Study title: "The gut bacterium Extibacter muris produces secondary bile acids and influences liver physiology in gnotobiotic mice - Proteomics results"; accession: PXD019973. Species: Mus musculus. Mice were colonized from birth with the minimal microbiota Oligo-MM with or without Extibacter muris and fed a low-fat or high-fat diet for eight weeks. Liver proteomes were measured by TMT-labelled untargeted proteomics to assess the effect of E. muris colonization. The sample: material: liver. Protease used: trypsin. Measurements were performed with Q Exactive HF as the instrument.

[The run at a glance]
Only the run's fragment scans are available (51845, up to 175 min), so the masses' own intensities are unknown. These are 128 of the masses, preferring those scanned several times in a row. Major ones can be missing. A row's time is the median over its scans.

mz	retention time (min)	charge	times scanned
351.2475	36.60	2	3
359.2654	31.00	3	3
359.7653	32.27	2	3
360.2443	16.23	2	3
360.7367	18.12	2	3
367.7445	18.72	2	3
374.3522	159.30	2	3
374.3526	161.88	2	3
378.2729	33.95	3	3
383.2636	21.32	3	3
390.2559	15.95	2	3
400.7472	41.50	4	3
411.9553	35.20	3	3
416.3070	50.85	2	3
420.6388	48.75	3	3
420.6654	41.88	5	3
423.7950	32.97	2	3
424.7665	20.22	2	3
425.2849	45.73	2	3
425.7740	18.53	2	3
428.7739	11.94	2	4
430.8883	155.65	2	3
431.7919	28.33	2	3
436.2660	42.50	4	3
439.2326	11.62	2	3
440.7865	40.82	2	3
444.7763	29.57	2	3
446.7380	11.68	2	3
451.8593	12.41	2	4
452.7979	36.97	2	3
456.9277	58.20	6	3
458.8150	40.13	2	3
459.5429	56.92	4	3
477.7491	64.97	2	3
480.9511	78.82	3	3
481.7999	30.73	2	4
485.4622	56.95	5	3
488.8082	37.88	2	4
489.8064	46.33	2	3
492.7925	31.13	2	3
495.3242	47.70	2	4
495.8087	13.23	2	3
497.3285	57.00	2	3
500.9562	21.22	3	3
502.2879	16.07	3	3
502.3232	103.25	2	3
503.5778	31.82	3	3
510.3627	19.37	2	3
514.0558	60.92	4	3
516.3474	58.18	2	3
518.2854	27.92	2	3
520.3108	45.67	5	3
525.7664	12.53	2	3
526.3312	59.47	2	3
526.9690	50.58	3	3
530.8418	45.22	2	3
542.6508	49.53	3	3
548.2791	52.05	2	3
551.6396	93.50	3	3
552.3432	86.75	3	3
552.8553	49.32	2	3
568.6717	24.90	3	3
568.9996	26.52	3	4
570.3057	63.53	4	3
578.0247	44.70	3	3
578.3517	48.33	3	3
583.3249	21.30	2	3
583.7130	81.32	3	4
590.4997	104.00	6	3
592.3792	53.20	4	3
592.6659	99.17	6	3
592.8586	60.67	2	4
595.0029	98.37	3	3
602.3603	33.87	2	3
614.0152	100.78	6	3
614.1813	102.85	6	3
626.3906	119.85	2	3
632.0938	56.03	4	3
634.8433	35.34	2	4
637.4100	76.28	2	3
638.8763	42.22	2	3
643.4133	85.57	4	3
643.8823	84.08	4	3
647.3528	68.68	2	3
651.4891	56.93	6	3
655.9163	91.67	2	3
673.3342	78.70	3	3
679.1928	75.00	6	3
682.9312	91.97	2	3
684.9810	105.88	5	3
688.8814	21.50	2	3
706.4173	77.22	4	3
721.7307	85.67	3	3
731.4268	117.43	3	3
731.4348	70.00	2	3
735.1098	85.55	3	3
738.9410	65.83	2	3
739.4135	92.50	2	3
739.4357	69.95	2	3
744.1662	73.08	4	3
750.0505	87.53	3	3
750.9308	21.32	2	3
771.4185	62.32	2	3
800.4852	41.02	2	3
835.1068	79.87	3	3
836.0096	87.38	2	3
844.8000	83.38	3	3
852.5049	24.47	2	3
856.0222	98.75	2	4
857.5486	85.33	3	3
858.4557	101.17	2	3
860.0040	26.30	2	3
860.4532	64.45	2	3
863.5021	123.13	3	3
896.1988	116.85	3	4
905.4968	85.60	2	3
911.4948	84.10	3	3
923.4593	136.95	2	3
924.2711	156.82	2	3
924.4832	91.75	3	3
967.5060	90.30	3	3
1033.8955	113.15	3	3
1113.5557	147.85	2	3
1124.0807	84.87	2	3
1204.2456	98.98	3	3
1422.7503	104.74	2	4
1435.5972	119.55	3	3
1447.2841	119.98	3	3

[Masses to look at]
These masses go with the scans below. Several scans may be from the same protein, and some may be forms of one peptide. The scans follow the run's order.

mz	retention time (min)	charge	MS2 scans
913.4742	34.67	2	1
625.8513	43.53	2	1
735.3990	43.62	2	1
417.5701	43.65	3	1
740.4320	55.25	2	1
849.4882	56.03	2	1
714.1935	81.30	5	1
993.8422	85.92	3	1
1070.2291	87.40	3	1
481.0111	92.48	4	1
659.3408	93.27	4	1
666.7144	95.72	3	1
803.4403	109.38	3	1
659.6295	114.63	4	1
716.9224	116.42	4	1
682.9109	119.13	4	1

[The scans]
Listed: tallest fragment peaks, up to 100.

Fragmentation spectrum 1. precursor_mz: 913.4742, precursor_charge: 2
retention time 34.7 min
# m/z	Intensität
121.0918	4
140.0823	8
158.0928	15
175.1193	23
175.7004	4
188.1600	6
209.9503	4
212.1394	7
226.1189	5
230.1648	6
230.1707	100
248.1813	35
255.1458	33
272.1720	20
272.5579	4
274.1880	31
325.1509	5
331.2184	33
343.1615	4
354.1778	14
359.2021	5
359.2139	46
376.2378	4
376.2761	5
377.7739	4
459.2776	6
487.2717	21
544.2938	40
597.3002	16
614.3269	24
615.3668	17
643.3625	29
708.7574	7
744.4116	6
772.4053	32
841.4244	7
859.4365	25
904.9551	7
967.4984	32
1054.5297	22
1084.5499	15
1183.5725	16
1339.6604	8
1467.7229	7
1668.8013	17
Labelled peaks: 175.1193 [y1], 272.1720 [y2], 359.2021 [y3], 614.3269 [y6], 967.4984 [y10], 1054.5297 [y11], 1183.5725 [y12], 1339.6604 [y14], 359.2139 [b1], 487.2717 [b2], 544.2938 [b3], 643.3625 [b4], 772.4053 [b5], 859.4365 [b6], 1084.5499 [b9], 1467.7229 [b13], 158.0928 [y1-NH3], 255.1458 [y2-NH3], 597.3002 [y6-NH3], 841.4244 [b6-H2O], 331.2184 [a1], 459.2776 [a2], 615.3668 [a4], 744.4116 [a5], 904.9551 [precursor-NH3++], 226.1189 [int. QP], 343.1615 [int. PASS], 354.1778 [int. PGAQ], 230.1707 [cleaved tag]
Interpretation: (tmt)-EQGVESPGAQPASSPR (confidence 0.90)

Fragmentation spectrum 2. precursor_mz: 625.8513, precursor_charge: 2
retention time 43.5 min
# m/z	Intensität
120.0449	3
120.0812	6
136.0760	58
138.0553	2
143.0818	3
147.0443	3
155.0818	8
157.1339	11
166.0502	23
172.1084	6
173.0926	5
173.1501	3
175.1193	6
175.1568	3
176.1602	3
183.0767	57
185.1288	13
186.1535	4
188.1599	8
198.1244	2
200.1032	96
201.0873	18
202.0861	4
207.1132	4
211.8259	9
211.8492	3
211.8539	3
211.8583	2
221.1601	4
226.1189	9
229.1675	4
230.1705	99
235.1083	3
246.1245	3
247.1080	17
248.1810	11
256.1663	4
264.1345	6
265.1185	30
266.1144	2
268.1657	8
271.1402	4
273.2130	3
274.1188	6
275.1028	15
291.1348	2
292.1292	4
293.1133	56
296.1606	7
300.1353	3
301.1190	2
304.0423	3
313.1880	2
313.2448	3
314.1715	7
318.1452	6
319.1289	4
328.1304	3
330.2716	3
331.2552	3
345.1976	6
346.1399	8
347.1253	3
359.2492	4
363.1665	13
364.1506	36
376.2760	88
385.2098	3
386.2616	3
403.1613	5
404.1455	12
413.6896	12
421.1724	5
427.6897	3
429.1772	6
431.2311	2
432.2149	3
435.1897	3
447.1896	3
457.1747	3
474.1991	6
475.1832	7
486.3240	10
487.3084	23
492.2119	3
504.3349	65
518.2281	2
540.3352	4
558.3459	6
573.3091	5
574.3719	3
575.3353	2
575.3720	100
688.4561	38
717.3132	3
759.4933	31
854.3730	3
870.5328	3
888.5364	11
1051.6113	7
Labelled peaks: 376.2760 [y1], 504.3349 [y2], 575.3720 [y3], 688.4561 [y4], 759.4933 [y5], 888.5364 [y6], 200.1032 [b2], 363.1665 [b3], 492.2119 [b4], 359.2492 [y1-NH3], 486.3240 [y2-H2O], 487.3084 [y2-NH3], 558.3459 [y3-NH3], 870.5328 [y6-H2O], 183.0767 [b2-NH3], 346.1399 [b3-NH3], 474.1991 [b4-H2O], 475.1832 [b4-NH3], 172.1084 [a2], 157.1339 [int. AL-CO], 173.0926 [int. EA-CO], 185.1288 [int. AL], 201.0873 [int. EA], 256.1663 [int. ALA], 264.1345 [int. QY-CO], 265.1185 [int. YE-CO], 275.1028 [int. YE-H2O], 292.1292 [int. QY], 293.1133 [int. YE], 296.1606 [int. EAL-H2O], 313.1880 [int. LAQ], 314.1715 [int. EAL], 364.1506 [int. YEA], 385.2098 [int. EALA], 403.1613 [int. QYE-H2O], 421.1724 [int. QYE], 136.0760 [imm. Y], 230.1705 [cleaved tag]
Interpretation: AQYEALAQK(tmt) (confidence 0.99)

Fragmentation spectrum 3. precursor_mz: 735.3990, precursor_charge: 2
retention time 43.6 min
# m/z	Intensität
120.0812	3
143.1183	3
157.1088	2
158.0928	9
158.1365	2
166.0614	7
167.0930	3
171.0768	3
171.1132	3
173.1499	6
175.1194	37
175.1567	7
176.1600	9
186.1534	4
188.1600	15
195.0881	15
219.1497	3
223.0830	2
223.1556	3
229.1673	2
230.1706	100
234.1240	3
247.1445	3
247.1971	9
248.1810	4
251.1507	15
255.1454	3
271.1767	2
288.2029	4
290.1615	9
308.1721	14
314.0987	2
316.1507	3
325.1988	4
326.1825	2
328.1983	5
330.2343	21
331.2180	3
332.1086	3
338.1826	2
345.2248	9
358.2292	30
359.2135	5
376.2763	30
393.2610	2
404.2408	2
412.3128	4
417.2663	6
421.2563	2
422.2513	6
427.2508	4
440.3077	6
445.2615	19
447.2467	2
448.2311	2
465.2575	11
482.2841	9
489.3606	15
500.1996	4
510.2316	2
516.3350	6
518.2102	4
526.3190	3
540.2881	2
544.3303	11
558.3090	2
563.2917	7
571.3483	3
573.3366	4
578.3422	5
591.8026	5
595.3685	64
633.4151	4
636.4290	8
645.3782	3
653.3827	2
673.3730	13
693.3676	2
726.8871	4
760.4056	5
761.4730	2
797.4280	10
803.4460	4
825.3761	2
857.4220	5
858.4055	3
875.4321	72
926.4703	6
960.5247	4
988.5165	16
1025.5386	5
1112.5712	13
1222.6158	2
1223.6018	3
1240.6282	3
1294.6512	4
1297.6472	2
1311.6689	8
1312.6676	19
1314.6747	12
Labelled peaks: 175.1194 [y1], 288.2029 [y2], 345.2248 [y3], 482.2841 [y4], 595.3685 [y5], 797.4280 [y7], 926.4703 [y8], 1025.5386 [y9], 1112.5712 [y10], 358.2292 [b1], 445.2615 [b2], 544.3303 [b3], 673.3730 [b4], 760.4056 [b5], 875.4321 [b6], 988.5165 [b7], 563.2917 [b8++], 591.8026 [b9++], 157.1088 [y1-H2O], 158.0928 [y1-NH3], 271.1767 [y2-NH3], 328.1983 [y3-NH3], 465.2575 [y4-NH3], 578.3422 [y5-NH3], 693.3676 [y6-NH3], 427.2508 [b2-H2O], 526.3190 [b3-H2O], 857.4220 [b6-H2O], 858.4055 [b6-NH3], 330.2343 [a1], 417.2663 [a2], 516.3350 [a3], 645.3782 [a4], 960.5247 [a7], 726.8871 [precursor-NH3++], 143.1183 [int. GL-CO], 167.0930 [int. HG-CO], 171.1132 [int. GL], 195.0881 [int. HG], 223.1556 [int. IH-CO], 251.1507 [int. IH], 308.1721 [int. IHG], 314.0987 [int. ESD-H2O], 316.1507 [int. SVE], 332.1086 [int. ESD], 421.2563 [int. IHGL], 230.1706 [cleaved tag]
Interpretation: (tmt)-QSVESDIHGLR (confidence 0.99)

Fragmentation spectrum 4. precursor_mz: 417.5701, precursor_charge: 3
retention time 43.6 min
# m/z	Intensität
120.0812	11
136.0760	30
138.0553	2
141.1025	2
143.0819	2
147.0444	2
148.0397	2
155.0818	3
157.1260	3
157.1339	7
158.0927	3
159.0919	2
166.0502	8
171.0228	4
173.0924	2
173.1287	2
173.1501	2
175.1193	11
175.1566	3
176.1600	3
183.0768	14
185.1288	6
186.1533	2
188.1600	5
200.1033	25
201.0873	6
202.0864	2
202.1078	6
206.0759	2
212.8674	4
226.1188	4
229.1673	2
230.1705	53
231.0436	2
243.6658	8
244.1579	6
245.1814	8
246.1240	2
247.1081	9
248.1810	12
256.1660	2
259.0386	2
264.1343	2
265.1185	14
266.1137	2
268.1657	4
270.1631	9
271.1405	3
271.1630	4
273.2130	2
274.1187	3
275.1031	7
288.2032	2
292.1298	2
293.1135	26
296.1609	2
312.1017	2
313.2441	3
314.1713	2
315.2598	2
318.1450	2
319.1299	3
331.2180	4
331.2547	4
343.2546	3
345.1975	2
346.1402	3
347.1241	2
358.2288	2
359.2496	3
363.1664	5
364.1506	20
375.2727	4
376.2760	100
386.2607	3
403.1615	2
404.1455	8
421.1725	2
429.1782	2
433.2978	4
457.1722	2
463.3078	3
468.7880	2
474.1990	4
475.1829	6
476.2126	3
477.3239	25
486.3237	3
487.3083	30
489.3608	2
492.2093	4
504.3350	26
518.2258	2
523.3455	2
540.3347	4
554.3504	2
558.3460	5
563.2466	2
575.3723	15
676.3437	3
The same neutral mass as scan 2, at another charge and at about the same time. Shared peaks include that scan's b2, b3, b4, y1, y2 and y3.
Labelled peaks: 376.2760 [y1], 504.3350 [y2], 575.3723 [y3], 200.1033 [b2], 363.1664 [b3], 492.2093 [b4], 563.2466 [b5], 359.2496 [y1-NH3], 486.3237 [y2-H2O], 487.3083 [y2-NH3], 244.1579 [y2-NH3++], 558.3460 [y3-NH3], 183.0768 [b2-NH3], 346.1402 [b3-NH3], 474.1990 [b4-H2O], 475.1829 [b4-NH3], 157.1339 [int. AL-CO], 173.0924 [int. EA-CO], 185.1288 [int. AL], 201.0873 [int. EA], 256.1660 [int. ALA], 264.1343 [int. QY-CO], 265.1185 [int. YE-CO], 275.1031 [int. YE-H2O], 292.1298 [int. QY], 293.1135 [int. YE], 296.1609 [int. EAL-H2O], 314.1713 [int. EAL], 364.1506 [int. YEA], 403.1615 [int. QYE-H2O], 421.1725 [int. QYE], 136.0760 [imm. Y], 230.1705 [cleaved tag]
Interpretation: AQYEALAQK(tmt) (confidence 0.99)

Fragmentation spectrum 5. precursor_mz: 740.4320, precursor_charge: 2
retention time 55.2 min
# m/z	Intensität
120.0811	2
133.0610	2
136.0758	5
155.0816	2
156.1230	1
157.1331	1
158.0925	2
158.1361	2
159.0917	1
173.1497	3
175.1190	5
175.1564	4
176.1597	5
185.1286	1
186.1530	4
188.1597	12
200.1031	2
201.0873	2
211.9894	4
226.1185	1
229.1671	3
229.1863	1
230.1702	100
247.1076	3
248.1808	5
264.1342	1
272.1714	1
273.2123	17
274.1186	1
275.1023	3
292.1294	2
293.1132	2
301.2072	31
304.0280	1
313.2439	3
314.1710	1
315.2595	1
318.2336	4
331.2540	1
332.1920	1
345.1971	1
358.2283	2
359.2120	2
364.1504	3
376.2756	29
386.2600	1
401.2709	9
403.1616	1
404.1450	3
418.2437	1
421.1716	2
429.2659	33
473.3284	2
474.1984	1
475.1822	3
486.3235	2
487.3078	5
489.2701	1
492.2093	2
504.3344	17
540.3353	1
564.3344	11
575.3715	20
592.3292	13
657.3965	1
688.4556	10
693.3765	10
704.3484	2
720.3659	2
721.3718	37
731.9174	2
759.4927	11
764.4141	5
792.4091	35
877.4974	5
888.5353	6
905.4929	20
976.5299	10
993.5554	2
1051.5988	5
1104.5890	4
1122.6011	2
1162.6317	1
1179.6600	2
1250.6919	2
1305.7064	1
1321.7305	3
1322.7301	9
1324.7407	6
Compared with scan 4, this peptide measures about 229.16 Da heavier. The peaks in common include scan 4's y1, y2 and y3. Moved by the same mass: scan 4's b2 to 429.2659, b3 to 592.3292, b4 to 721.3718, b5 to 792.4091.
Labelled peaks: 376.2756 [y1], 504.3344 [y2], 575.3715 [y3], 688.4556 [y4], 759.4927 [y5], 888.5353 [y6], 1051.5988 [y7], 1179.6600 [y8], 301.2072 [b1], 429.2659 [b2], 592.3292 [b3], 721.3718 [b4], 792.4091 [b5], 905.4929 [b6], 976.5299 [b7], 1104.5890 [b8], 486.3235 [y2-H2O], 487.3078 [y2-NH3], 1162.6317 [y8-NH3], 704.3484 [b4-NH3], 273.2123 [a1], 401.2709 [a2], 564.3344 [a3], 693.3765 [a4], 764.4141 [a5], 877.4974 [a6], 731.9174 [precursor-NH3++], 157.1331 [int. AL-CO], 185.1286 [int. AL], 200.1031 [int. AQ], 201.0873 [int. EA], 264.1342 [int. QY-CO], 275.1023 [int. YE-H2O], 292.1294 [int. QY], 293.1132 [int. YE], 314.1710 [int. EAL], 364.1504 [int. YEA], 403.1616 [int. QYE-H2O], 421.1716 [int. QYE], 492.2093 [int. QYEA], 136.0758 [imm. Y], 230.1702 [cleaved tag]
Interpretation: (tmt)-AQYEALAQK(tmt) (confidence 0.99)

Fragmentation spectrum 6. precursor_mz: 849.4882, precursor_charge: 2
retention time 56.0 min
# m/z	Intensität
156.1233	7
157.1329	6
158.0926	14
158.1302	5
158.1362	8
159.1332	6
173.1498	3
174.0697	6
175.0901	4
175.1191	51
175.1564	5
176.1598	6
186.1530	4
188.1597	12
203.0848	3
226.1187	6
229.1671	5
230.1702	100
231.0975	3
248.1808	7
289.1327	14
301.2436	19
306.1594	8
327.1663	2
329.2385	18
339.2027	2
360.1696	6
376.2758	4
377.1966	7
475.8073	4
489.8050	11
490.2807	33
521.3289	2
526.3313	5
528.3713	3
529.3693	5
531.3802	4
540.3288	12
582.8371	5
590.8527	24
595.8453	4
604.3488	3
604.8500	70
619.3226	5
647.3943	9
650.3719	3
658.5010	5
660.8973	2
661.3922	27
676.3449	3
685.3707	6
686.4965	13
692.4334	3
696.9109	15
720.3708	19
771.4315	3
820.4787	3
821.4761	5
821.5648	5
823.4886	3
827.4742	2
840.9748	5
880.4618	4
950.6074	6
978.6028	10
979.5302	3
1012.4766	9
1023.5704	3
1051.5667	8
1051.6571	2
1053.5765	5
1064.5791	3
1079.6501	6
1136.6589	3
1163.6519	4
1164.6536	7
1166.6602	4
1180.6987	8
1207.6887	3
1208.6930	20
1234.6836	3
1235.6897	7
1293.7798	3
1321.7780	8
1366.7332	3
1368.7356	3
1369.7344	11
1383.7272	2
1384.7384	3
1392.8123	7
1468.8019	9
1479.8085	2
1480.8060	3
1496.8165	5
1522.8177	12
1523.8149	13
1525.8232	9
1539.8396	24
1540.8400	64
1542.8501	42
Labelled peaks: 175.1191 [y1], 306.1594 [y2], 377.1966 [y3], 490.2807 [y4], 619.3226 [y5], 720.3708 [y6], 1012.4766 [y8], 1369.7344 [y9], 685.3707 [y9++], 329.2385 [b1], 686.4965 [b2], 978.6028 [b4], 1079.6501 [b5], 540.3288 [b5++], 1208.6930 [b6], 604.8500 [b6++], 1321.7780 [b7], 661.3922 [b7++], 1392.8123 [b8], 696.9109 [b8++], 158.0926 [y1-NH3], 289.1327 [y2-NH3], 360.1696 [y3-NH3], 595.8453 [b6-H2O++], 301.2436 [a1], 658.5010 [a2], 821.5648 [a3], 950.6074 [a4], 1051.6571 [a5], 1180.6987 [a6], 1293.7798 [a7], 840.9748 [precursor-NH3++], 175.0901 [int. AM-CO], 203.0848 [int. AM], 231.0975 [int. ET], 521.3289 [int. K(tmt)Y], 650.3719 [int. K(tmt)YE], 230.1702 [cleaved tag]
Interpretation: (tmt)-VK(tmt)YETELAMR (confidence 0.99)

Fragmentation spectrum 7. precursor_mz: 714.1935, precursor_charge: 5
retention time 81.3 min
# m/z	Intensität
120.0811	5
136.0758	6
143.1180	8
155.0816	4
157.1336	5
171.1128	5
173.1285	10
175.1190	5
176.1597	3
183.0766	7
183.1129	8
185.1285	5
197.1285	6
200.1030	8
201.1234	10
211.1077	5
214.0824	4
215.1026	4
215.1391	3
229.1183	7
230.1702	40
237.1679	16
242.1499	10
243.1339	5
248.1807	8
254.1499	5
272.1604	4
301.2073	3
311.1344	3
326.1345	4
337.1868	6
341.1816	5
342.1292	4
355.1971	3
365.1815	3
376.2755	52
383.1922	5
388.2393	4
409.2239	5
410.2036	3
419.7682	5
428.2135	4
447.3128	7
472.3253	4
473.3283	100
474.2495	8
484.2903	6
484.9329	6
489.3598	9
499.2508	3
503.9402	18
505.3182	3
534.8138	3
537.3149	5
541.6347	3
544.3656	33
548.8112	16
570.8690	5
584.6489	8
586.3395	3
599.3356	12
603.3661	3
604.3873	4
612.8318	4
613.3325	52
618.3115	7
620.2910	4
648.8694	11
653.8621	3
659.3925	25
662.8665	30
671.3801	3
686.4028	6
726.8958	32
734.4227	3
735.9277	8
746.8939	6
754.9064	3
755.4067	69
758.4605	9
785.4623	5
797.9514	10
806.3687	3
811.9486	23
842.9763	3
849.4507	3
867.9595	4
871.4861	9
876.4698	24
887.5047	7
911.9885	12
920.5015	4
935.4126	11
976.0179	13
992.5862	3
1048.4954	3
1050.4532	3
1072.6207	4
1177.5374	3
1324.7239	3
Labelled peaks: 376.2755 [y1], 473.3283 [y2], 237.1679 [y2++], 544.3656 [y3], 659.3925 [y4], 758.4605 [y5], 887.5047 [y6], 419.7682 [b3++], 484.2903 [b4++], 548.8112 [b5++], 613.3325 [b6++], 409.2239 [b6+++], 1324.7239 [b7], 662.8665 [b7++], 726.8958 [b8++], 484.9329 [b8+++], 755.4067 [b9++], 503.9402 [b9+++], 811.9486 [b10++], 541.6347 [b10+++], 876.4698 [b11++], 584.6489 [b11+++], 911.9885 [b12++], 976.0179 [b13++], 653.8621 [b7-H2O++], 746.8939 [b9-NH3++], 867.9595 [b11-NH3++], 143.1180 [int. GL-CO], 157.1336 [int. IA-CO], 171.1128 [int. GL], 173.1285 [int. TV-CO], 183.1129 [int. TV-H2O], 185.1285 [int. IA], 197.1285 [int. LT-H2O], 200.1030 [int. AQ], 201.1234 [int. TV], 211.1077 [int. EV-H2O], 215.1026 [int. VD], 215.1391 [int. LT], 229.1183 [int. EV], 242.1499 [int. QI], 243.1339 [int. LE], 254.1499 [int. IAS-H2O], 272.1604 [int. IAS], 383.1922 [int. VDAP], 428.2135 [int. QGLE], 230.1702 [cleaved tag]
Interpretation: (tmt)-K(tmt)NHEEEVQGLEAQIASSGLTVEVDAPK(tmt) as its M+1 isotope (confidence 0.99)

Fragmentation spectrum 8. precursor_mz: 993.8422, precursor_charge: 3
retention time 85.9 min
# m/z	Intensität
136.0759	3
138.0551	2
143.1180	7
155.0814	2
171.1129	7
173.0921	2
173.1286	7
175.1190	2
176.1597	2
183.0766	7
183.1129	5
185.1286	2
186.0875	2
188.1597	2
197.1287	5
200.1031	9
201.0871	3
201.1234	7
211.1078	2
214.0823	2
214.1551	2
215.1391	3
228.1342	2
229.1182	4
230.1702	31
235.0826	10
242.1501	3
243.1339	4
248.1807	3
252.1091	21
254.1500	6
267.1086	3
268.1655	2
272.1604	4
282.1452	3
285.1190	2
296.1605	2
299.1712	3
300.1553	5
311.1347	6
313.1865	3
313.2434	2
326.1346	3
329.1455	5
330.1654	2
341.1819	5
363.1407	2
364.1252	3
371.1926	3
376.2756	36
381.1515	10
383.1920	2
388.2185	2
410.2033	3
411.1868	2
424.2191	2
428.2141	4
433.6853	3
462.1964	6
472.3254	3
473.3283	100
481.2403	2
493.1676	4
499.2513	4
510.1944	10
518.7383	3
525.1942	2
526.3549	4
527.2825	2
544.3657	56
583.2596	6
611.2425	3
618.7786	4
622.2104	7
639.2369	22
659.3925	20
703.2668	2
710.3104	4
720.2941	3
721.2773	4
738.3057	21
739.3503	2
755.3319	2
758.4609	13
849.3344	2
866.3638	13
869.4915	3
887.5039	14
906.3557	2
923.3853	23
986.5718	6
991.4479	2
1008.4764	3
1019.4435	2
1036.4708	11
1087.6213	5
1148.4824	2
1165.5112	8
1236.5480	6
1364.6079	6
Labelled peaks: 376.2756 [y1], 473.3283 [y2], 544.3657 [y3], 659.3925 [y4], 758.4609 [y5], 887.5039 [y6], 986.5718 [y7], 1087.6213 [y8], 252.1091 [b2], 381.1515 [b3], 510.1944 [b4], 639.2369 [b5], 738.3057 [b6], 866.3638 [b7], 433.6853 [b7++], 923.3853 [b8], 462.1964 [b8++], 1036.4708 [b9], 518.7383 [b9++], 1165.5112 [b10], 583.2596 [b10++], 1236.5480 [b11], 618.7786 [b11++], 1364.6079 [b12], 739.3503 [b13++], 526.3549 [y3-H2O], 869.4915 [y6-H2O], 235.0826 [b2-NH3], 363.1407 [b3-H2O], 364.1252 [b3-NH3], 493.1676 [b4-NH3], 622.2104 [b5-NH3], 720.2941 [b6-H2O], 721.2773 [b6-NH3], 849.3344 [b7-NH3], 906.3557 [b8-NH3], 1019.4435 [b9-NH3], 1148.4824 [b10-NH3], 611.2425 [a5], 710.3104 [a6], 1008.4764 [a9], 143.1180 [int. GL-CO], 171.1129 [int. GL], 173.0921 [int. EA-CO], 173.1286 [int. TV-CO], 183.0766 [int. EA-H2O], 183.1129 [int. TV-H2O], 185.1286 [int. IA], 186.0875 [int. QG], 197.1287 [int. LT-H2O], 200.1031 [int. AQ], 201.0871 [int. EA], 201.1234 [int. TV], 211.1078 [int. EV-H2O], 214.1551 [int. QI-CO], 215.1391 [int. LT], 228.1342 [int. VQ], 229.1182 [int. EV], 242.1501 [int. QI], 243.1339 [int. LE], 254.1500 [int. IAS-H2O], 267.1086 [int. HE], 272.1604 [int. IAS], 282.1452 [int. GLE-H2O], 299.1712 [int. QGL], 300.1553 [int. GLE], 311.1347 [int. EAQ-H2O], 313.1865 [int. AQI], 329.1455 [int. EAQ], 330.1654 [int. TVE], 371.1926 [int. GLEA], 383.1920 [int. VDAP], 428.2141 [int. QGLE], 525.1942 [int. HEEE], 230.1702 [cleaved tag]
Interpretation: NHEEEVQGLEAQIASSGLTVEVDAPK(tmt) (confidence 0.99)

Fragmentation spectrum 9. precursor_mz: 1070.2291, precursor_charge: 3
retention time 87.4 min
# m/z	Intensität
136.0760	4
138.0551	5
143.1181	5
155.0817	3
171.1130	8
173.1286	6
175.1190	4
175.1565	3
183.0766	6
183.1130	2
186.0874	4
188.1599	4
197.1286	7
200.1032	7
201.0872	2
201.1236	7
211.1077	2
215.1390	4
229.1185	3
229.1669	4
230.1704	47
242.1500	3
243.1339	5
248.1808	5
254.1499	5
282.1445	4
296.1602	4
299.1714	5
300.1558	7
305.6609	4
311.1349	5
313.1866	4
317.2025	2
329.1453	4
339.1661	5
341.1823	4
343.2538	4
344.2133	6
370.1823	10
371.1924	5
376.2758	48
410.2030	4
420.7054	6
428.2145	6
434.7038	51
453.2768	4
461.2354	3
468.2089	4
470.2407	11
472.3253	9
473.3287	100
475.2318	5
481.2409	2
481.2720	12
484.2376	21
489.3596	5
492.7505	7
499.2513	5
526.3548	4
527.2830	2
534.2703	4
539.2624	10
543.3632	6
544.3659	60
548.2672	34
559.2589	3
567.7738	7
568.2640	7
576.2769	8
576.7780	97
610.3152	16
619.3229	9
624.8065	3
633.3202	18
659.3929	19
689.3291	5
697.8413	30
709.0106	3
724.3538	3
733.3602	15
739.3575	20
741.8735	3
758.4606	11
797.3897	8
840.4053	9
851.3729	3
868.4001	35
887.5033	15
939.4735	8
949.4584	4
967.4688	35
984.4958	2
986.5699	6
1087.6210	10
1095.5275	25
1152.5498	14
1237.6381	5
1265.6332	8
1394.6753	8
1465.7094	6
Compared with scan 8, this peptide measures about 229.16 Da heavier. Shared peaks include scan 8's y1, y2, y3, y4, y5, y6, y7 and y8. Moved by the same mass: that scan's b2 to 481.2720, b3 to 610.3152, b4 to 739.3575, b5 to 868.4001, b6 to 967.4688.
Labelled peaks: 376.2758 [y1], 473.3287 [y2], 544.3659 [y3], 659.3929 [y4], 758.4606 [y5], 887.5033 [y6], 986.5699 [y7], 1087.6210 [y8], 344.2133 [b1], 481.2720 [b2], 610.3152 [b3], 305.6609 [b3++], 739.3575 [b4], 370.1823 [b4++], 868.4001 [b5], 434.7038 [b5++], 967.4688 [b6], 484.2376 [b6++], 1095.5275 [b7], 548.2672 [b7++], 1152.5498 [b8], 576.7780 [b8++], 1265.6332 [b9], 633.3202 [b9++], 1394.6753 [b10], 697.8413 [b10++], 1465.7094 [b11], 733.3602 [b11++], 797.3897 [b12++], 526.3548 [y3-H2O], 851.3729 [b5-NH3], 949.4584 [b6-H2O], 475.2318 [b6-H2O++], 539.2624 [b7-H2O++], 567.7738 [b8-H2O++], 568.2640 [b8-NH3++], 624.8065 [b9-NH3++], 689.3291 [b10-NH3++], 724.3538 [b11-H2O++], 453.2768 [a2], 840.4053 [a5], 939.4735 [a6], 1237.6381 [a9], 143.1181 [int. GL-CO], 171.1130 [int. GL], 173.1286 [int. TV-CO], 183.0766 [int. EA-H2O], 183.1130 [int. TV-H2O], 186.0874 [int. QG], 197.1286 [int. LT-H2O], 200.1032 [int. AQ], 201.0872 [int. EA], 201.1236 [int. TV], 211.1077 [int. EV-H2O], 215.1390 [int. LT], 229.1185 [int. EV], 242.1500 [int. QI], 243.1339 [int. LE], 282.1445 [int. GLE-H2O], 299.1714 [int. QGL], 300.1558 [int. GLE], 311.1349 [int. EAQ-H2O], 313.1866 [int. AQI], 329.1453 [int. EAQ], 371.1924 [int. GLEA], 428.2145 [int. QGLE], 230.1704 [cleaved tag]
Interpretation: (tmt)-NHEEEVQGLEAQIASSGLTVEVDAPK(tmt) (confidence 0.99)

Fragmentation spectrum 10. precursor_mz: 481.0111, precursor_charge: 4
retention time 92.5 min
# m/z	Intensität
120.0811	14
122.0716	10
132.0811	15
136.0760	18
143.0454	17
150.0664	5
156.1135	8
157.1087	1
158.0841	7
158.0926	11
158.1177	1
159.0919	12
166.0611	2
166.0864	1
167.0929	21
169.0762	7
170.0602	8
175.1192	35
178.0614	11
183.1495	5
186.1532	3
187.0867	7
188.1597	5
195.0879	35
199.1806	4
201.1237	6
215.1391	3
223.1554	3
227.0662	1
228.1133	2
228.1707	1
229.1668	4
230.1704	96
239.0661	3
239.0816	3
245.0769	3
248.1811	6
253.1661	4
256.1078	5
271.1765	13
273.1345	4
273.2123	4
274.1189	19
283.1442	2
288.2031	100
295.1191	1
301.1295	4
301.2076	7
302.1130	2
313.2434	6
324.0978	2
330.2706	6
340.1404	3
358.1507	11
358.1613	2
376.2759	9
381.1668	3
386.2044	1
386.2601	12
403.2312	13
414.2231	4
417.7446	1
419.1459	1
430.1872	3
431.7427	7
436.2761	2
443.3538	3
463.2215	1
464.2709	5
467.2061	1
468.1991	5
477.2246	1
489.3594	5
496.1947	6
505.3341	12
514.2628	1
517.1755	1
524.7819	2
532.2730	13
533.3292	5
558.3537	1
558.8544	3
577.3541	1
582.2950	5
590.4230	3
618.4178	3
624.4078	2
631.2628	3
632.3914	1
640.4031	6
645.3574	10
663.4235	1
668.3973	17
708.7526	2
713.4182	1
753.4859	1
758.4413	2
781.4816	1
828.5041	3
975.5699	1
Labelled peaks: 175.1192 [y1], 288.2031 [y2], 403.2312 [y3], 532.2730 [y4], 645.3574 [y5], 758.4413 [y6], 558.3537 [y7++], 713.4182 [y9++], 302.1130 [b2], 496.1947 [b4], 582.2950 [b7++], 157.1087 [y1-H2O], 158.0926 [y1-NH3], 271.1765 [y2-NH3], 386.2044 [y3-NH3], 514.2628 [y4-H2O], 274.1189 [a2], 468.1991 [a4], 358.1507 [int. GHY], 358.1613 [int. IED], 381.1668 [int. WGH], 618.4178 [int. FK(tmt)I], 668.3973 [int. YFK(tmt)], 781.4816 [int. YFK(tmt)I], 120.0811 [imm. F], 136.0760 [imm. Y], 159.0919 [imm. W], 230.1704 [cleaved tag]
Interpretation: DWGHYFK(tmt)IIEDLR (confidence 0.99)

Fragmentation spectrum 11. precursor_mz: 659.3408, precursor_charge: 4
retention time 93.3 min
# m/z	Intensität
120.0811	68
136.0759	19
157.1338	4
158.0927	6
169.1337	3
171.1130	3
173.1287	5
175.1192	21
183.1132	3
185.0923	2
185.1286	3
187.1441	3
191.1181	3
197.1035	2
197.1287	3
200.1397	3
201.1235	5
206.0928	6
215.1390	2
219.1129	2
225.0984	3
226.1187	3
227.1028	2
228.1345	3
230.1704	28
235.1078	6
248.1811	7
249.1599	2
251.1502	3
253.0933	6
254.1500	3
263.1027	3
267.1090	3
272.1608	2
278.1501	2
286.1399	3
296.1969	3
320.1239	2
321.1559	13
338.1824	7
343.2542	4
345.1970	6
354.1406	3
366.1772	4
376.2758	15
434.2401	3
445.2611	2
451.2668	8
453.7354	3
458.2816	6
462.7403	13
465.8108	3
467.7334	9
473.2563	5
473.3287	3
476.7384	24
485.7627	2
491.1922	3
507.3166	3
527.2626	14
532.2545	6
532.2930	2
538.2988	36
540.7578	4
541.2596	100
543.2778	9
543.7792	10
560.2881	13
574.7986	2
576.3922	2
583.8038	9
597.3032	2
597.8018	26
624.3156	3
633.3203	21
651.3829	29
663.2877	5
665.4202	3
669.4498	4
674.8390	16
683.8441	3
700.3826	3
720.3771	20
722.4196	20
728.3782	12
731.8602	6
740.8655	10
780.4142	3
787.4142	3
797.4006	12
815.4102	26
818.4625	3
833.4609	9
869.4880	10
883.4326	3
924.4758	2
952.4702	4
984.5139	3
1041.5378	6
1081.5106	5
Labelled peaks: 175.1192 [y1], 338.1824 [y2], 451.2668 [y3], 538.2988 [y4], 651.3829 [y5], 722.4196 [y6], 869.4880 [y7], 984.5139 [y8], 1041.5378 [y9], 345.1970 [b1], 473.2563 [b2], 560.2881 [b3], 728.3782 [b5], 815.4102 [b6], 952.4702 [b7], 476.7384 [b7++], 1081.5106 [b8], 541.2596 [b8++], 597.8018 [b9++], 633.3203 [b10++], 683.8441 [b11++], 740.8655 [b12++], 797.4006 [b13++], 883.4326 [b15++], 158.0927 [y1-NH3], 321.1559 [y2-NH3], 434.2401 [y3-NH3], 467.7334 [b7-H2O++], 532.2545 [b8-H2O++], 624.3156 [b10-H2O++], 674.8390 [b11-H2O++], 731.8602 [b12-H2O++], 445.2611 [a2], 532.2930 [a3], 700.3826 [a5], 787.4142 [a6], 924.4758 [a7], 157.1338 [int. IA-CO], 171.1130 [int. LG], 173.1287 [int. IS-CO], 183.1132 [int. IS-H2O], 185.0923 [int. SP], 185.1286 [int. IA], 191.1181 [int. FA-CO], 197.1035 [int. SH-CO], 200.1397 [int. NL-CO], 201.1235 [int. IS], 219.1129 [int. FA], 225.0984 [int. SH], 228.1345 [int. NL], 235.1078 [int. DF-CO], 254.1500 [int. AIS-H2O], 263.1027 [int. DF], 267.1090 [int. HE], 272.1608 [int. AIS], 286.1399 [int. LGD], 320.1239 [int. GDF], 354.1406 [int. SHE], 120.0811 [imm. F], 136.0759 [imm. Y], 230.1704 [cleaved tag]
Interpretation: (tmt)-DQSPASHEIATNLGDFAISLYR (confidence 0.99)

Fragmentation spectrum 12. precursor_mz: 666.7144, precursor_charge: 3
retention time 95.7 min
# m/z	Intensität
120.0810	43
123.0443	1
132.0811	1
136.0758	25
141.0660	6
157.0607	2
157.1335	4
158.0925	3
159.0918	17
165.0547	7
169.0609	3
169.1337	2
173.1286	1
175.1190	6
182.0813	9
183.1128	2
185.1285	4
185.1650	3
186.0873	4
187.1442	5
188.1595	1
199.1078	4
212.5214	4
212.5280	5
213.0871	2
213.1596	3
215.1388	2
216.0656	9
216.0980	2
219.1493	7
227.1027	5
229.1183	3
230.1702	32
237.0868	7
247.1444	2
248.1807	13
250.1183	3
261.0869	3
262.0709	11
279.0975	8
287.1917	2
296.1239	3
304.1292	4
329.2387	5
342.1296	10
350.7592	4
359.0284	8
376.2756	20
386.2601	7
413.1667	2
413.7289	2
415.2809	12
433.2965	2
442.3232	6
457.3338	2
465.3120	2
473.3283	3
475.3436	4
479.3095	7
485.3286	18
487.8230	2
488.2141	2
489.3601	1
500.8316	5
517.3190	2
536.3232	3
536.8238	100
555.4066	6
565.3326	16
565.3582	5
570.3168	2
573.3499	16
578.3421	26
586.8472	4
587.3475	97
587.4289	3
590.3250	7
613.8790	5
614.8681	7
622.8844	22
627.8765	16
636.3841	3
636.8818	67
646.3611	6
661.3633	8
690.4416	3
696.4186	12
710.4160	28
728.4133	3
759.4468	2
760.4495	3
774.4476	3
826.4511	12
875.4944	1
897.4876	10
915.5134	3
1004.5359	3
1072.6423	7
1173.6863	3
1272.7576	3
Labelled peaks: 182.0813 [y1], 296.1239 [y2], 587.4289 [b1], 350.7592 [b2++], 415.2809 [b3++], 479.3095 [b4++], 1072.6423 [b5], 536.8238 [b5++], 1173.6863 [b6], 587.3475 [b6++], 1272.7576 [b7], 636.8818 [b7++], 710.4160 [b8++], 279.0975 [y2-NH3], 578.3421 [b6-H2O++], 627.8765 [b7-H2O++], 157.1335 [int. LA-CO], 158.0925 [int. AN-CO], 185.1285 [int. LA], 185.1650 [int. VL-CO], 186.0873 [int. AN], 213.1596 [int. VL], 219.1493 [int. VF-CO], 247.1444 [int. VF], 120.0810 [imm. F], 136.0758 [imm. Y], 230.1702 [cleaved tag]
Interpretation: (tmt)-K(tmt)LEQDTVFVLANY (confidence 0.99)

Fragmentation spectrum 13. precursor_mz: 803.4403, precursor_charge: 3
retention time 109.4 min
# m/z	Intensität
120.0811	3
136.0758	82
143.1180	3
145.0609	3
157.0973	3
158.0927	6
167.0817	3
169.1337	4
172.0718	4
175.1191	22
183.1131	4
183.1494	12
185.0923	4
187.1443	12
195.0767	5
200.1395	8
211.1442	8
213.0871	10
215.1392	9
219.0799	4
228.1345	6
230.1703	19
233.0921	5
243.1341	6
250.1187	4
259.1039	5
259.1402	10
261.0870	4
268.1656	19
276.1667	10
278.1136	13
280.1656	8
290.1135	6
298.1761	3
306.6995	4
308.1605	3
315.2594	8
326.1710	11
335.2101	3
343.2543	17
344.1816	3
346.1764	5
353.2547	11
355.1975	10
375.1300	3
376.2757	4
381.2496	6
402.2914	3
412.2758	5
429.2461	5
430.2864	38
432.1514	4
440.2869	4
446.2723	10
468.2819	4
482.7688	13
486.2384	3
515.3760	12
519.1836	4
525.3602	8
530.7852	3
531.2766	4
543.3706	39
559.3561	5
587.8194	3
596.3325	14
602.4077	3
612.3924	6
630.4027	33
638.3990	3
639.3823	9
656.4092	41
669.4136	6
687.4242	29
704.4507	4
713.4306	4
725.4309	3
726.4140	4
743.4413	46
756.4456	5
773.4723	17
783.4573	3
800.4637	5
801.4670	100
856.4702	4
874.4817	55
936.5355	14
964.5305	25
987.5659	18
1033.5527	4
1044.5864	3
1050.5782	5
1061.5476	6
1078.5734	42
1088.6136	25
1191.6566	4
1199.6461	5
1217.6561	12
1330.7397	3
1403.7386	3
Labelled peaks: 175.1191 [y1], 276.1667 [y2], 446.2723 [y4], 559.3561 [y5], 656.4092 [y6], 743.4413 [y7], 874.4817 [y8], 987.5659 [y9], 1088.6136 [y10], 1217.6561 [y11], 1330.7397 [y12], 343.2543 [b1], 430.2864 [b2], 543.3706 [b3], 630.4027 [b4], 687.4242 [b5], 801.4670 [b6], 964.5305 [b7], 1078.5734 [b8], 1191.6566 [b9], 158.0927 [y1-NH3], 259.1402 [y2-NH3], 429.2461 [y4-NH3], 638.3990 [y6-H2O], 639.3823 [y6-NH3], 725.4309 [y7-H2O], 726.4140 [y7-NH3], 856.4702 [y8-H2O], 1199.6461 [y11-H2O], 412.2758 [b2-H2O], 525.3602 [b3-H2O], 612.3924 [b4-H2O], 669.4136 [b5-H2O], 783.4573 [b6-H2O], 1061.5476 [b8-NH3], 1403.7386 [b11-H2O], 315.2594 [a1], 402.2914 [a2], 515.3760 [a3], 602.4077 [a4], 773.4723 [a6], 936.5355 [a7], 1050.5782 [a8], 145.0609 [int. SG], 157.0973 [int. SP-CO], 167.0817 [int. SP-H2O], 172.0718 [int. GN], 183.1494 [int. PL-CO], 185.0923 [int. SP], 187.1443 [int. TL-CO], 200.1395 [int. NL-CO], 211.1442 [int. PL], 215.1392 [int. TL], 219.0799 [int. MS], 228.1345 [int. NL], 243.1341 [int. LE], 250.1187 [int. NY-CO], 259.1039 [int. SGN], 268.1656 [int. PLG], 278.1136 [int. NY], 280.1656 [int. SPL-H2O], 298.1761 [int. SPL], 326.1710 [int. LET-H2O], 344.1816 [int. LET], 355.1975 [int. SPLG], 381.2496 [int. PLGI], 136.0758 [imm. Y], 230.1703 [cleaved tag]
Interpretation: (tmt)-LSISGNYNLETLMSPLGITR (confidence 0.99)

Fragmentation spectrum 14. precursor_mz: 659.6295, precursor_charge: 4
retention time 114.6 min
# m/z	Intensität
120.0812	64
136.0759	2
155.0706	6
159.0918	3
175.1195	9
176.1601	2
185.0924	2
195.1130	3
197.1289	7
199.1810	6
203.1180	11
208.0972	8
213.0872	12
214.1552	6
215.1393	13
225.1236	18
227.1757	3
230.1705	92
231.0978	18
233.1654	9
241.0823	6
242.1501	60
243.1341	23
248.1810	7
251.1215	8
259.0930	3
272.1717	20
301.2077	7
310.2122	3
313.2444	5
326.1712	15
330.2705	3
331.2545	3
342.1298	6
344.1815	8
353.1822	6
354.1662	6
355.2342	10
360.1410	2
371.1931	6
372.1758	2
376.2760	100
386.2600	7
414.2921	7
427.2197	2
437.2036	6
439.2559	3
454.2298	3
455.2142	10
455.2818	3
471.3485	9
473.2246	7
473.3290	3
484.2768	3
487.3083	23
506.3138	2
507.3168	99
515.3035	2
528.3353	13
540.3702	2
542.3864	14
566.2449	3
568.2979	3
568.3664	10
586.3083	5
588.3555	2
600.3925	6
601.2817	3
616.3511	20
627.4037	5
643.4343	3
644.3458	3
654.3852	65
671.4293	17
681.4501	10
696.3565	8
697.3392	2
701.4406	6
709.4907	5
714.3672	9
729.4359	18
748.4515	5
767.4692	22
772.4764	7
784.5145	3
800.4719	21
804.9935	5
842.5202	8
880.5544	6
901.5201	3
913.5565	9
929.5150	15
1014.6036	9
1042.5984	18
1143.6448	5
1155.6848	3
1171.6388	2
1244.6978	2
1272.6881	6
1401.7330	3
Labelled peaks: 376.2760 [y1], 507.3168 [y2], 654.3852 [y3], 767.4692 [y4], 880.5544 [y5], 748.4515 [y8++], 804.9935 [y9++], 242.1501 [b2], 355.2342 [b3], 484.2768 [b4], 714.3672 [b6], 225.1236 [b2-NH3], 568.2979 [b5-NH3], 696.3565 [b6-H2O], 697.3392 [b6-NH3], 214.1552 [a2], 199.1810 [int. LL-CO], 213.0872 [int. ET-H2O], 215.1393 [int. LE-CO], 227.1757 [int. LL], 231.0978 [int. ET], 241.0823 [int. EE-H2O], 243.1341 [int. LE], 259.0930 [int. EE], 326.1712 [int. LET-H2O], 342.1298 [int. ETE-H2O], 344.1815 [int. LET], 353.1822 [int. QLE-H2O], 354.1662 [int. EIE-H2O], 360.1410 [int. ETE], 371.1931 [int. QLE], 372.1758 [int. EIE], 471.3485 [int. LK(tmt)], 473.2246 [int. LETE], 487.3083 [int. K(tmt)E], 542.3864 [int. ALK(tmt)], 600.3925 [int. LK(tmt)E], 616.3511 [int. K(tmt)EE], 671.4293 [int. EALK(tmt)], 729.4359 [int. LK(tmt)EE], 120.0812 [imm. F], 230.1705 [cleaved tag]
Interpretation: LQLETEIEALK(tmt)EELLFMK(tmt) (confidence 0.99)

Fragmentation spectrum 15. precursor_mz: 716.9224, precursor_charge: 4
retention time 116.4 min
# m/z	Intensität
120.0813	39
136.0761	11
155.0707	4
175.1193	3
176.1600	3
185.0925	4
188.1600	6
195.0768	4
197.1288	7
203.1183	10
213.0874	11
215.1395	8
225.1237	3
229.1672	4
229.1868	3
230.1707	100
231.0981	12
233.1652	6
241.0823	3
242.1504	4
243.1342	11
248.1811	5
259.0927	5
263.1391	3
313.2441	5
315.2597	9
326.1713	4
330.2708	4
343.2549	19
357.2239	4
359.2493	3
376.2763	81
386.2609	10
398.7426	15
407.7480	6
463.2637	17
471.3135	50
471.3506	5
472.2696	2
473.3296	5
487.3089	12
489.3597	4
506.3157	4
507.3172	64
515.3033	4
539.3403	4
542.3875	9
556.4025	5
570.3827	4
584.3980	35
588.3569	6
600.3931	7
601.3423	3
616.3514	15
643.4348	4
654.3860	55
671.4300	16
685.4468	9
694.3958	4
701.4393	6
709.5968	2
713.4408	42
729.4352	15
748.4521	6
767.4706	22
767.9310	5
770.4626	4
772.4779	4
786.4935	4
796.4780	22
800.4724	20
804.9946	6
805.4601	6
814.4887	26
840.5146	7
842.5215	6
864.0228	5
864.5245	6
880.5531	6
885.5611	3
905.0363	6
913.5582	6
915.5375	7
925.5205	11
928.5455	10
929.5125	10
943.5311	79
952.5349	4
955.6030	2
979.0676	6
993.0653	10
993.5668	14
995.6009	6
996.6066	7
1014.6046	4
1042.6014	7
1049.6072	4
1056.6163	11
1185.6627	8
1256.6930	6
Against scan 14, the neutral mass is about 229.17 Da heavier. The peaks in common include that scan's y1, y2, y3, y4, y5, y8++ and y9++. Shifted by that mass: scan 14's b2 to 471.3135, b3 to 584.3980, b4 to 713.4408, b6 to 943.5311.
Labelled peaks: 376.2763 [y1], 507.3172 [y2], 654.3860 [y3], 767.4706 [y4], 880.5531 [y5], 748.4521 [y8++], 804.9946 [y9++], 840.5146 [y10++], 905.0363 [y11++], 343.2549 [b1], 471.3135 [b2], 584.3980 [b3], 713.4408 [b4], 814.4887 [b5], 943.5311 [b6], 1056.6163 [b7], 1185.6627 [b8], 1256.6930 [b9], 864.0228 [b11++], 928.5455 [b12++], 993.0653 [b13++], 1049.6072 [b14++], 359.2493 [y1-NH3], 796.4780 [b5-H2O], 925.5205 [b6-H2O], 315.2597 [a1], 556.4025 [a3], 685.4468 [a4], 786.4935 [a5], 915.5375 [a6], 213.0874 [int. ET-H2O], 215.1395 [int. LE-CO], 225.1237 [int. LE-H2O], 231.0981 [int. ET], 241.0823 [int. EE-H2O], 242.1504 [int. QL], 243.1342 [int. LE], 259.0927 [int. EE], 471.3506 [int. LK(tmt)], 487.3089 [int. K(tmt)E], 542.3875 [int. ALK(tmt)], 600.3931 [int. LK(tmt)E], 616.3514 [int. K(tmt)EE], 671.4300 [int. EALK(tmt)], 729.4352 [int. LK(tmt)EE], 120.0813 [imm. F], 230.1707 [cleaved tag], 864.5245 [b11++ isotope], 993.5668 [b13++ isotope]
Interpretation: (tmt)-LQLETEIEALK(tmt)EELLFMK(tmt) (confidence 0.99)

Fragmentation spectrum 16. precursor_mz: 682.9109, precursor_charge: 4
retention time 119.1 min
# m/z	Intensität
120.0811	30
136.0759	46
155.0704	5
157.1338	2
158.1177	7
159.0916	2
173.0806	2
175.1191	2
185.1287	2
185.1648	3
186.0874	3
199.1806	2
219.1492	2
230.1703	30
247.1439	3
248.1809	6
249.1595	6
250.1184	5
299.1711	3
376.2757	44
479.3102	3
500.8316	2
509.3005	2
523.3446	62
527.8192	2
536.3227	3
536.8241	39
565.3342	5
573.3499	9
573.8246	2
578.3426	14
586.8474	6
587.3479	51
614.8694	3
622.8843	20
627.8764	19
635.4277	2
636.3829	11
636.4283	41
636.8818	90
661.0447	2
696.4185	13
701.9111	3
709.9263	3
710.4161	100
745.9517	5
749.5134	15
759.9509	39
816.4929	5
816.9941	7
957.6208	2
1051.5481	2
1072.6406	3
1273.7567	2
Relative to scan 12, the neutral mass is about 730.49 Da heavier. Recurring here: scan 12's b4++, b5, b5++, b6++, b7++ and b8++.
Labelled peaks: 376.2757 [y1], 523.3446 [y2], 636.4283 [y3], 749.5134 [y4], 957.6208 [b4], 479.3102 [b4++], 1072.6406 [b5], 536.8241 [b5++], 587.3479 [b6++], 636.8818 [b7++], 710.4161 [b8++], 759.9509 [b9++], 816.4929 [b10++], 527.8192 [b5-H2O++], 578.3426 [b6-H2O++], 627.8764 [b7-H2O++], 157.1338 [int. LA-CO], 185.1287 [int. LA], 186.0874 [int. AN], 219.1492 [int. VF-CO], 247.1439 [int. VF], 299.1711 [int. LAN], 120.0811 [imm. F], 136.0759 [imm. Y], 230.1703 [cleaved tag], 816.9941 [b10++ isotope]
Interpretation: (tmt)-K(tmt)LEQDTVFVLANYILFK(tmt) (confidence 0.99)

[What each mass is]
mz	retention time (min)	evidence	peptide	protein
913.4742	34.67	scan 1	(tmt)-EQGVESPGAQPASSPR	Txlna
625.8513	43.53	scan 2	AQYEALAQK(tmt)	Krt18 (or a close relative)
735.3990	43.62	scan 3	(tmt)-QSVESDIHGLR	Krt18 (or a close relative)
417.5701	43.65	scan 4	AQYEALAQK(tmt)	Krt18 (or a close relative)
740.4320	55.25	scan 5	(tmt)-AQYEALAQK(tmt)	Krt18 (or a close relative)
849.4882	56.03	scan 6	(tmt)-VK(tmt)YETELAMR	Krt18 (or a close relative)
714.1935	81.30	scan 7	(tmt)-K(tmt)NHEEEVQGLEAQIASSGLTVEVDAPK(tmt) as its M+1 isotope	Krt18 (or a close relative)
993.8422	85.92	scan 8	NHEEEVQGLEAQIASSGLTVEVDAPK(tmt)	Krt18 (or a close relative)
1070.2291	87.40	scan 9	(tmt)-NHEEEVQGLEAQIASSGLTVEVDAPK(tmt)	Krt18 (or a close relative)
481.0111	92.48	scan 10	DWGHYFK(tmt)IIEDLR	Krt18 (or a close relative)
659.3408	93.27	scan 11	(tmt)-DQSPASHEIATNLGDFAISLYR	Serpina1e (or a close relative)
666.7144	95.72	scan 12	(tmt)-K(tmt)LEQDTVFVLANY	Serpina1e
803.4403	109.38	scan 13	(tmt)-LSISGNYNLETLMSPLGITR	Serpina1e
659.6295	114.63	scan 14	LQLETEIEALK(tmt)EELLFMK(tmt)	Krt18 (or a close relative)
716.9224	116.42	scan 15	(tmt)-LQLETEIEALK(tmt)EELLFMK(tmt)	Krt18 (or a close relative)
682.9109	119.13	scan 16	(tmt)-K(tmt)LEQDTVFVLANYILFK(tmt)	Serpina1e

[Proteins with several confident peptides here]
- Scans 2, 3, 4, 5, 6, 7, 8, 9, 10, 14 and 15: 7 peptides of Keratin, type I cytoskeletal 18 (Krt18, P05784). These scans cover residues 118-130, 159-179, 190-234 and 247-255 of its 423 residues.
- Scans 11, 12, 13 and 16: 4 peptides of Alpha-1-antitrypsin 1-5 (Serpina1e, Q00898). These scans cover residues 36-57, 193-209 and 309-328 of its 413 residues. 1 of the peptides could also come from a close relative.